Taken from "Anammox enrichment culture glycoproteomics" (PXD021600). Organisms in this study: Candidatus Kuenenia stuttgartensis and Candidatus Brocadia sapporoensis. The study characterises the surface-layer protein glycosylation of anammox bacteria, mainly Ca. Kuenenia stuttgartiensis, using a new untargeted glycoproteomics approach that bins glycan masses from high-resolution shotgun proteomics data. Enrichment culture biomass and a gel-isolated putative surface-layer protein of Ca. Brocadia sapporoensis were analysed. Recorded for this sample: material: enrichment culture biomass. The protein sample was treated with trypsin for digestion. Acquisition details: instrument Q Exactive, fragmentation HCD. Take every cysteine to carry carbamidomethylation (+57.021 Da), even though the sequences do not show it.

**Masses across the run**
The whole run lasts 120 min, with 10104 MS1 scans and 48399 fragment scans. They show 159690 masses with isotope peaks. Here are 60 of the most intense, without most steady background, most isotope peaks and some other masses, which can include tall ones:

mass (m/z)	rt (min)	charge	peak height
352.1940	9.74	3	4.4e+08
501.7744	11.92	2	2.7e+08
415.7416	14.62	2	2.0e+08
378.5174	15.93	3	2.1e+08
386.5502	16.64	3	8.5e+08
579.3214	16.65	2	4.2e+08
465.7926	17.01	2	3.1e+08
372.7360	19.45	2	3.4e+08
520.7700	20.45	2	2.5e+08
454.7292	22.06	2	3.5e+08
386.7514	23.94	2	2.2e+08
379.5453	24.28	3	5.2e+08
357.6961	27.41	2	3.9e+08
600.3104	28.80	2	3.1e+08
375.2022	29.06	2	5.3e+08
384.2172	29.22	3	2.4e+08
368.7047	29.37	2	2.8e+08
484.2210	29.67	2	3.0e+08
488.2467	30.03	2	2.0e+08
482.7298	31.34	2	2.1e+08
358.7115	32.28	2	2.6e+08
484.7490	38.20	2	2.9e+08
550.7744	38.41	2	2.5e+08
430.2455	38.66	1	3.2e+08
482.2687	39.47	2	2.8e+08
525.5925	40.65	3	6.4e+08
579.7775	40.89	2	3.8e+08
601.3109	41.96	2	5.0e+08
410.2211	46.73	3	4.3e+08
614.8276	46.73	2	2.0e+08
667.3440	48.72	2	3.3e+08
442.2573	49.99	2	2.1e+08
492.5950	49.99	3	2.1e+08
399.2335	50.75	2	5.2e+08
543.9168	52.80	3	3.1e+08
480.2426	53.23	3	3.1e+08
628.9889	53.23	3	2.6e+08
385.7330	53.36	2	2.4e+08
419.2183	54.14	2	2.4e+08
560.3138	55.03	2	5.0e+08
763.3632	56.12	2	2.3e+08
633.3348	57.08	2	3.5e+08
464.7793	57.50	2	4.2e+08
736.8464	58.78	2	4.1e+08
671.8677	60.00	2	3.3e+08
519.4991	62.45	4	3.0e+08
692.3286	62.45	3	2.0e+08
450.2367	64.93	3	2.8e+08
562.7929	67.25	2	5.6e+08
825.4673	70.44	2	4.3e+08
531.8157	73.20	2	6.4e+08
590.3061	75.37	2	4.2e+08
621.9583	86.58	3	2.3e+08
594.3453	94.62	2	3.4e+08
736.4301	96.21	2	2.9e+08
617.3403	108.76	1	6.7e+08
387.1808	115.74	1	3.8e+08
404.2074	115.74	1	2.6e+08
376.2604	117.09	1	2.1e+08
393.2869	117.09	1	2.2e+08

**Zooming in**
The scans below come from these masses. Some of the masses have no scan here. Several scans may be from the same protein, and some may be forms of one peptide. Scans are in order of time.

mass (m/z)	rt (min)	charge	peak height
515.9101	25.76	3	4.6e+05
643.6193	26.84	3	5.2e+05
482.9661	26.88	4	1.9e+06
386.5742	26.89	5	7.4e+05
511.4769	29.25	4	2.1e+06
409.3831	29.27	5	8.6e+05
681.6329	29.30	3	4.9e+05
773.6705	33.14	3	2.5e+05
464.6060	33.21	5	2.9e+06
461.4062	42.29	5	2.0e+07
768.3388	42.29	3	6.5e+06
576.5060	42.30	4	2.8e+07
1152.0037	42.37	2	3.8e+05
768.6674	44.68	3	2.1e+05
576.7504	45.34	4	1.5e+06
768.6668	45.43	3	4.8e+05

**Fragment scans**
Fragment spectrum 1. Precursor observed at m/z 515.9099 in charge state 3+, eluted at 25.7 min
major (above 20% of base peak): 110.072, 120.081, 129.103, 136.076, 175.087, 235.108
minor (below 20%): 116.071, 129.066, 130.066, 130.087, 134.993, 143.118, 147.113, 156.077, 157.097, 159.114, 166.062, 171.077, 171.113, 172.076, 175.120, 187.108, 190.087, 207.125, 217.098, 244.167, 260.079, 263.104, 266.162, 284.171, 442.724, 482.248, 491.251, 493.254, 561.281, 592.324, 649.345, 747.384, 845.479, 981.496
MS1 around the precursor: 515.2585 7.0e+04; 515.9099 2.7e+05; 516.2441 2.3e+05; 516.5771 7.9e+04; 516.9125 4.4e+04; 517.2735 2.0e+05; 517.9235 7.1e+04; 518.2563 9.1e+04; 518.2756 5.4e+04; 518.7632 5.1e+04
Peptide: DFSTNPHSVNYHK 0.99
From: Nitrite oxidoreductase subunit C (nrxC, Q1PZD4, Kuenenia stuttgartiensis)
Annotation: 147.11 y1, 284.17 y2, 561.28 y4, 747.38 y6, 442.72 y7 2+, 981.50 y8, 491.25 y8 2+, 263.10 b2, 129.10 y1-H2O, 130.09 y1-NH3, 266.16 y2-H2O, 482.25 y8-H2O 2+, 235.11 a2, 159.11 internal SV-CO, 187.11 internal SV, 110.07 imm(H), 120.08 imm(F), 136.08 imm(Y)

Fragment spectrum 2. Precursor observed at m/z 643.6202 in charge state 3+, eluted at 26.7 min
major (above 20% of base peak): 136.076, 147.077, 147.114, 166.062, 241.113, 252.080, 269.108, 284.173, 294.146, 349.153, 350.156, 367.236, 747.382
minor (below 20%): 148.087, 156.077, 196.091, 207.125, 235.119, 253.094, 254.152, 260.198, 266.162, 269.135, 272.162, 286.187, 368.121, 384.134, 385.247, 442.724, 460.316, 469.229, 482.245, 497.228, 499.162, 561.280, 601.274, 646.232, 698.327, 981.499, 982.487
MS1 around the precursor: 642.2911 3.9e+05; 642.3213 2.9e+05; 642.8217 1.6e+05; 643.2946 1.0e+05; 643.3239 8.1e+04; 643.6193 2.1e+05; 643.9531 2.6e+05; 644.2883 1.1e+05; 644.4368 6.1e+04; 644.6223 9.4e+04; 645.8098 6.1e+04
Compared with scan 1, the neutral mass is about 383.13 Da heavier. Shared peaks include scan 1's y1, y2, y4, y6, y7 2+ and y8. Moved by the same mass: scan 1's b2 to 646.23 (b5 here).
Peptide: MHDDFSTNPHSVNYHK 0.99
From: Nitrite oxidoreductase subunit C (nrxC, Q1PZD4, Kuenenia stuttgartiensis)
Annotation: 147.11 y1, 284.17 y2, 561.28 y4, 747.38 y6, 442.72 y7 2+, 981.50 y8, 269.11 b2, 384.13 b3, 499.16 b4, 646.23 b5, 266.16 y2-H2O, 482.25 y8-H2O 2+, 241.11 a2, 368.12 internal HDD, 698.33 internal PHSVNY, 136.08 imm(Y)

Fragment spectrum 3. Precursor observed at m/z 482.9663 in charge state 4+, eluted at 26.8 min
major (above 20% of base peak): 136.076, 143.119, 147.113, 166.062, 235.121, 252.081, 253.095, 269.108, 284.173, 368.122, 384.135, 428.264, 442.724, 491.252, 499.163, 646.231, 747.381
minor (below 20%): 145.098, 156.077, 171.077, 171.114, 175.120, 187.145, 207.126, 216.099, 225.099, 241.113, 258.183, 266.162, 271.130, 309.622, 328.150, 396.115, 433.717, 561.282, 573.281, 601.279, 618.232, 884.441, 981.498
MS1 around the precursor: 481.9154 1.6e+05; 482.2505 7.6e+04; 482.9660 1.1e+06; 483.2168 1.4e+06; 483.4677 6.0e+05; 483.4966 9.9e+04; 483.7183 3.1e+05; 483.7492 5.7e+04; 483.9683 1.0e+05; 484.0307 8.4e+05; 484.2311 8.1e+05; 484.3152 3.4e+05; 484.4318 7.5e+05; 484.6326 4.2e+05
The same neutral mass as scan 2, in a different charge state and at about the same time. Recurring here: that scan's b4, b5, y1, y2, y4, y6, y7 2+ and y8.
Peptide: MHDDFSTNPHSVNYHK 0.99
From: Nitrite oxidoreductase subunit C (nrxC, Q1PZD4, Kuenenia stuttgartiensis)
Annotation: 147.11 y1, 284.17 y2, 561.28 y4, 747.38 y6, 884.44 y7, 442.72 y7 2+, 981.50 y8, 491.25 y8 2+, 269.11 b2, 384.14 b3, 499.16 b4, 646.23 b5, 266.16 y2-H2O, 433.72 y7-H2O 2+, 241.11 a2, 618.23 a5, 207.13 internal PH-CO, 216.10 internal TN, 225.10 internal HS, 235.12 internal PH, 253.10 internal HD, 368.12 internal HDD, 136.08 imm(Y)

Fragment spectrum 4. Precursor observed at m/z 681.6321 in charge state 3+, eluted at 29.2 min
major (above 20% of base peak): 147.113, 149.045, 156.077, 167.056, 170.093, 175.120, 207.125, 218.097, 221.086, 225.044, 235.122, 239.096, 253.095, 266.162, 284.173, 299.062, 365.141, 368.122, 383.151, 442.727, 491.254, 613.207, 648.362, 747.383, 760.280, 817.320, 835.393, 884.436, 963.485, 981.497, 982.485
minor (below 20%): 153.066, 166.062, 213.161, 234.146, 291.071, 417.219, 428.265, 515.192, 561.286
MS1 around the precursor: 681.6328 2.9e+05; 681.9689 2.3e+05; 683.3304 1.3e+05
Relative to scan 2, the neutral mass is about 114.04 Da heavier. Recurring here: scan 2's y1, y2, y4, y6, y7 2+ and y8. Moved by the same mass: that scan's b2 to 383.15 (b3 here), b4 to 613.21 (b5 here), b5 to 760.28 (b6 here).
Peptide: NMHDDFSTNPHSVNYHK 0.99
From: Nitrite oxidoreductase subunit C (nrxC, Q1PZD4, Kuenenia stuttgartiensis)
Annotation: 147.11 y1, 284.17 y2, 561.29 y4, 747.38 y6, 884.44 y7, 442.73 y7 2+, 981.50 y8, 491.25 y8 2+, 383.15 b3, 613.21 b5, 760.28 b6, 266.16 y2-H2O, 963.49 y8-H2O, 365.14 b3-H2O, 218.10 a2, 368.12 internal HDD, 515.19 internal HDDF

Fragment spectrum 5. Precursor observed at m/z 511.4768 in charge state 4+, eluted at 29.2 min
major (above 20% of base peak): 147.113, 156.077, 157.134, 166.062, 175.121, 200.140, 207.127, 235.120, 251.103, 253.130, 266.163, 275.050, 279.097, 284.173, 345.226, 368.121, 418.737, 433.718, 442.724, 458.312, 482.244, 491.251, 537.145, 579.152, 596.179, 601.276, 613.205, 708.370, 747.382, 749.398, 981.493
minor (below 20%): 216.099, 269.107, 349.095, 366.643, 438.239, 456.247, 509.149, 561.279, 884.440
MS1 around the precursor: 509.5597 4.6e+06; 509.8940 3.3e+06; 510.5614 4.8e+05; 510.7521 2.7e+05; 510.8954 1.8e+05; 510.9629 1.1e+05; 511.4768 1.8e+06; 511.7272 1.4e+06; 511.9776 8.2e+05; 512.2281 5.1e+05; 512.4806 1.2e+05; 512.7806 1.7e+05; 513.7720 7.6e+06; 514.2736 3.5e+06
Same neutral mass as scan 4, in a different charge state and at about the same time. The peaks in common include scan 4's y1, y2, y4, y6, y7, y7 2+, y8 and y8 2+.
Peptide: NMHDDFSTNPHSVNYHK 0.90
From: Nitrite oxidoreductase subunit C (nrxC, Q1PZD4, Kuenenia stuttgartiensis)
Annotation: 147.11 y1, 284.17 y2, 561.28 y4, 747.38 y6, 884.44 y7, 442.72 y7 2+, 981.49 y8, 491.25 y8 2+, 613.21 b5, 266.16 y2-H2O, 433.72 y7-H2O 2+, 482.24 y8-H2O 2+, 596.18 b5-NH3, 368.12 internal HDD

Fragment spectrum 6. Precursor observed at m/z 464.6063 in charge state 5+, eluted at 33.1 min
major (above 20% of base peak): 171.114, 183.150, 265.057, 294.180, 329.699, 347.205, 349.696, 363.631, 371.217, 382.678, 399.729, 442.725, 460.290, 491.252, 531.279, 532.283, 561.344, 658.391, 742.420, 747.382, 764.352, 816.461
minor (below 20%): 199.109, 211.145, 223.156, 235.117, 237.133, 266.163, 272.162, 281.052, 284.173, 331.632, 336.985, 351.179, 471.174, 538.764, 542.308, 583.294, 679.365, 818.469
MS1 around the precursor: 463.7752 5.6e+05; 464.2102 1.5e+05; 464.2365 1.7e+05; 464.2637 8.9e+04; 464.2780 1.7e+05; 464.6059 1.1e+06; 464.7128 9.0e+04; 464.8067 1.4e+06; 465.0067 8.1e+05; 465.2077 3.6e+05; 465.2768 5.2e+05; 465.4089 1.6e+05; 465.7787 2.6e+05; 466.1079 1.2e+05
Compared with scan 5, this peptide measures about 276.12 Da heavier. Shared peaks include scan 5's y2, y6, y7 2+ and y8 2+.
Peptide: YPNM[+15.9949]HDDFSTNPHSVNYHK 0.60
From: Nitrite oxidoreductase subunit C (nrxC, Q1PZD4, Kuenenia stuttgartiensis), if the peptide is right
Annotation: 284.17 y2, 747.38 y6, 442.73 y7 2+, 491.25 y8 2+, 266.16 y2-H2O, 764.35 y13-H2O 2+

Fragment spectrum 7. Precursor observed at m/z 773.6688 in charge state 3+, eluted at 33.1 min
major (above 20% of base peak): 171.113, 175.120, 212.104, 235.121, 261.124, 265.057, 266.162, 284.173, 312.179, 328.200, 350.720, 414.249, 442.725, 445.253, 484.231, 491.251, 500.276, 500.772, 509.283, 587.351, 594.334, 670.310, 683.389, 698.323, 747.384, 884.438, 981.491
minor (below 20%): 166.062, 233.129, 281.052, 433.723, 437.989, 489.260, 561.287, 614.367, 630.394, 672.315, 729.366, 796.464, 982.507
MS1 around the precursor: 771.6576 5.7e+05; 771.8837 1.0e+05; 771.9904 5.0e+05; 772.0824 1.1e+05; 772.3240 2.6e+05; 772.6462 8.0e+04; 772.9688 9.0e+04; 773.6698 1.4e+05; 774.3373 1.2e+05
Compared with scan 5, the neutral mass is about 276.11 Da heavier. Recurring here: scan 5's y2, y4, y6, y7, y7 2+, y8 and y8 2+.
Peptide: YPNM[+15.9949]HDDFSTNPHSVNYHK 0.90
From: Nitrite oxidoreductase subunit C (nrxC, Q1PZD4, Kuenenia stuttgartiensis)
Annotation: 284.17 y2, 561.29 y4, 747.38 y6, 884.44 y7, 442.73 y7 2+, 981.49 y8, 491.25 y8 2+, 261.12 b2, 266.16 y2-H2O, 729.37 y6-H2O, 433.72 y7-H2O 2+, 233.13 a2

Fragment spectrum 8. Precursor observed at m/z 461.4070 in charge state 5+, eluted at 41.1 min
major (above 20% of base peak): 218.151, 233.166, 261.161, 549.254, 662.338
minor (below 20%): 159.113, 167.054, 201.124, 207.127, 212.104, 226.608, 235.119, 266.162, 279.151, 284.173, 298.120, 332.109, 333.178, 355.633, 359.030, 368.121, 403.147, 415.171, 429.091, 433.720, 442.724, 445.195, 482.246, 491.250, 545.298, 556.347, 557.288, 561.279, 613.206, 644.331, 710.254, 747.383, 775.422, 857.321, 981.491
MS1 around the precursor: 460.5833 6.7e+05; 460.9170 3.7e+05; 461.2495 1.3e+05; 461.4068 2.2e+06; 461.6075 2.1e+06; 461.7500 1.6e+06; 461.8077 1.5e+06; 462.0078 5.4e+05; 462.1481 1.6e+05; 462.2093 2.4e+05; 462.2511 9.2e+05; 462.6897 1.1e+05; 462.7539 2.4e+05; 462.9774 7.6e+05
Relative to scan 7, this peptide measures about 15.99 Da lighter. The peaks in common include scan 7's y2, y4, y6, y7 2+, y8 and y8 2+.
Peptide: YPNMHDDFSTNPHSVNYHK 0.90
From: Nitrite oxidoreductase subunit C (nrxC, Q1PZD4, Kuenenia stuttgartiensis)
Annotation: 284.17 y2, 561.28 y4, 747.38 y6, 442.72 y7 2+, 981.49 y8, 491.25 y8 2+, 266.16 y2-H2O, 433.72 y7-H2O 2+, 482.25 y8-H2O 2+

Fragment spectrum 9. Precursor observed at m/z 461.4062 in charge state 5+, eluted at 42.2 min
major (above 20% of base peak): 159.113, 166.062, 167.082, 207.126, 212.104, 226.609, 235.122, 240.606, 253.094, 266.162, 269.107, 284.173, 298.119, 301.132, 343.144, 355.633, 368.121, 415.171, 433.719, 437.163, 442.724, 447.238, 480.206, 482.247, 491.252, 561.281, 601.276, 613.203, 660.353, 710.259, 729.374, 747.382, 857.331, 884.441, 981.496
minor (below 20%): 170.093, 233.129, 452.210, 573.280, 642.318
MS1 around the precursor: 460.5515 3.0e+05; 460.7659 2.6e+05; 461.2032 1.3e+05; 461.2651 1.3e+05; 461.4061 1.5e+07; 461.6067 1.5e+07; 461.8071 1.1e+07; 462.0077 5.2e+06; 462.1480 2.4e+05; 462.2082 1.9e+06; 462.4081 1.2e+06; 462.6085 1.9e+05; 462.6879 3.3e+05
Same precursor as scan 8. The peaks in common include that scan's y2, y4, y6, y7 2+, y8 and y8 2+.
Peptide: YPNMHDDFSTNPHSVNYHK 0.99
From: Nitrite oxidoreductase subunit C (nrxC, Q1PZD4, Kuenenia stuttgartiensis)
Annotation: 284.17 y2, 447.24 y3, 561.28 y4, 660.35 y5, 747.38 y6, 884.44 y7, 442.72 y7 2+, 981.50 y8, 491.25 y8 2+, 642.32 y11 2+, 437.16 b7 2+, 266.16 y2-H2O, 729.37 y6-H2O, 433.72 y7-H2O 2+, 482.25 y8-H2O 2+, 233.13 a2, 343.14 internal PNM, 368.12 internal HDD, 480.21 internal PNMH, 710.26 internal PNMHDD

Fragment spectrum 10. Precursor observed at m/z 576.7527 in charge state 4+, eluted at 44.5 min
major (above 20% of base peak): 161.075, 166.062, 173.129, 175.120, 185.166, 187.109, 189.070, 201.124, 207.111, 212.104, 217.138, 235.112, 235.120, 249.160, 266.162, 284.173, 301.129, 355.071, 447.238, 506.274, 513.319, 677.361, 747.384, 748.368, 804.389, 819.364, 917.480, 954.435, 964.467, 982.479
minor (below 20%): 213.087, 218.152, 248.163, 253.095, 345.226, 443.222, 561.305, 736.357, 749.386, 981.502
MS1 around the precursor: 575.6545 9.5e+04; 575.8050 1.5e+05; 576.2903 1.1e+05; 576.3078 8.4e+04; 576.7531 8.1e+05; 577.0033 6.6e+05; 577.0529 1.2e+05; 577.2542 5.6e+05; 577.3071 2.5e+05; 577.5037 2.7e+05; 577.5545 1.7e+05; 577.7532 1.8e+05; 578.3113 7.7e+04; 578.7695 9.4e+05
Compared with scan 8, this peptide measures about 0.98 Da heavier. The peaks in common include scan 8's y2. Shifted by that mass, divided by the ion's charge: scan 8's y6 to 748.37, y7 2+ to 443.22, y8 to 982.48.
Peptide: YPNMHDDFSTNPHSVN[+0.9840]YHK 0.70; else YPN[+0.9840]MHDDFSTNPHSVNYHK 0.05; else YPNMHDDFSTN[+0.9840]PHSVNYHK 0.05
From: Nitrite oxidoreductase subunit C (nrxC, Q1PZD4, Kuenenia stuttgartiensis)
Annotation, taking the likeliest candidate: 284.17 y2, 447.24 y3, 748.37 y6, 443.22 y7 2+, 982.48 y8, 266.16 y2-H2O, 964.47 y8-H2O

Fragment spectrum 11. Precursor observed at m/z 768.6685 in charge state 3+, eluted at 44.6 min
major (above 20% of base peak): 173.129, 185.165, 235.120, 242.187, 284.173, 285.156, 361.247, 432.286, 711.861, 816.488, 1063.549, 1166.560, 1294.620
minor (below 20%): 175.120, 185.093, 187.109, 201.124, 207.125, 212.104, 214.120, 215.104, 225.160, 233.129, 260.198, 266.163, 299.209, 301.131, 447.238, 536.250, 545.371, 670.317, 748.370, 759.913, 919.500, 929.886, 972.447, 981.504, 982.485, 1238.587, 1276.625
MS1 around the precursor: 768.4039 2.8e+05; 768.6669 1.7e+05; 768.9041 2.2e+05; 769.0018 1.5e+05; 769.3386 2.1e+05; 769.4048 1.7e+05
Relative to scan 8, the neutral mass is about 0.99 Da heavier. The peaks in common include that scan's y2. Shifted by that mass: that scan's y6 to 748.37, y8 to 982.49.
Peptide: YPNMHDDFSTNPHSVN[+0.9840]YHK 0.50
From: Nitrite oxidoreductase subunit C (nrxC, Q1PZD4, Kuenenia stuttgartiensis), if the peptide is right
Annotation: 284.17 y2, 447.24 y3, 748.37 y6, 982.49 y8, 266.16 y2-H2O, 233.13 a2

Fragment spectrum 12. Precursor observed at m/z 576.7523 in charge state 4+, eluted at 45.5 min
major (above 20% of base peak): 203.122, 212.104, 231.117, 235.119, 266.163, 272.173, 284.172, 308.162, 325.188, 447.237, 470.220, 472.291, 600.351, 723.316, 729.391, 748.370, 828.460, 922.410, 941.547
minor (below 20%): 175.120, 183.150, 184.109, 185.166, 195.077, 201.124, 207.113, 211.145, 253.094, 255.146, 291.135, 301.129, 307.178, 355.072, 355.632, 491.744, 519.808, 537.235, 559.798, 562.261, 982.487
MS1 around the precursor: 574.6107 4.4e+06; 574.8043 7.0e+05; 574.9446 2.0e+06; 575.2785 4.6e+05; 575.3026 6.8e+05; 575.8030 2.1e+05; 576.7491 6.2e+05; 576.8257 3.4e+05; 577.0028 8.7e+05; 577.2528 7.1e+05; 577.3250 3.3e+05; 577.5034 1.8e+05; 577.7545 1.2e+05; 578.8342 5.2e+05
Compared with scan 8, the neutral mass is about 0.98 Da heavier. The peaks in common include scan 8's y2. Moved by the same mass, divided by the ion's charge: scan 8's y4 to 562.26, y6 to 748.37, y8 to 982.49, y8 2+ to 491.74.
Peptide: YPNMHDDFSTNPHSVN[+0.9840]YHK 0.90
From: Nitrite oxidoreductase subunit C (nrxC, Q1PZD4, Kuenenia stuttgartiensis)
Annotation: 284.17 y2, 447.24 y3, 562.26 y4, 748.37 y6, 982.49 y8, 491.74 y8 2+, 266.16 y2-H2O

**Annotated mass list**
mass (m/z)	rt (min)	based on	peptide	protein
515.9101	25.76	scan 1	DFSTNPHSVNYHK	nrxC
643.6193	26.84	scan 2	MHDDFSTNPHSVNYHK	nrxC
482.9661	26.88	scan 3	MHDDFSTNPHSVNYHK	nrxC
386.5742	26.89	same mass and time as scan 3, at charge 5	MHDDFSTNPHSVNYHK	nrxC
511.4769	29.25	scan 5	NMHDDFSTNPHSVNYHK	nrxC
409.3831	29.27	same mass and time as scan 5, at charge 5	NMHDDFSTNPHSVNYHK	nrxC
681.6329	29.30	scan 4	NMHDDFSTNPHSVNYHK	nrxC
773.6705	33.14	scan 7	YPNM[+15.9949]HDDFSTNPHSVNYHK	nrxC
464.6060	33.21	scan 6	YPNM[+15.9949]HDDFSTNPHSVNYHK (uncertain)	nrxC, if the peptide is right
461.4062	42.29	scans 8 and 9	YPNMHDDFSTNPHSVNYHK	nrxC
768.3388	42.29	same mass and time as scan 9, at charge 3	YPNMHDDFSTNPHSVNYHK	nrxC
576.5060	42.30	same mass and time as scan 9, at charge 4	YPNMHDDFSTNPHSVNYHK	nrxC
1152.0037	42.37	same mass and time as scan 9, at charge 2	YPNMHDDFSTNPHSVNYHK	nrxC
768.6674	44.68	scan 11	YPNMHDDFSTNPHSVN[+0.9840]YHK (uncertain)	nrxC, if the peptide is right
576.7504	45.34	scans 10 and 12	YPNMHDDFSTNPHSVN[+0.9840]YHK	nrxC
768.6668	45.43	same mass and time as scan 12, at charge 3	YPNMHDDFSTNPHSVN[+0.9840]YHK	nrxC

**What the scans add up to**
- Scans 1, 2, 3, 4, 5, 7, 8, 9, 10 and 12: 4 peptides of Nitrite oxidoreductase subunit C (nrxC, Q1PZD4, Kuenenia stuttgartiensis). These scans cover residues 188-206 of its 322 residues. Scans 6 and 11 may belong here too.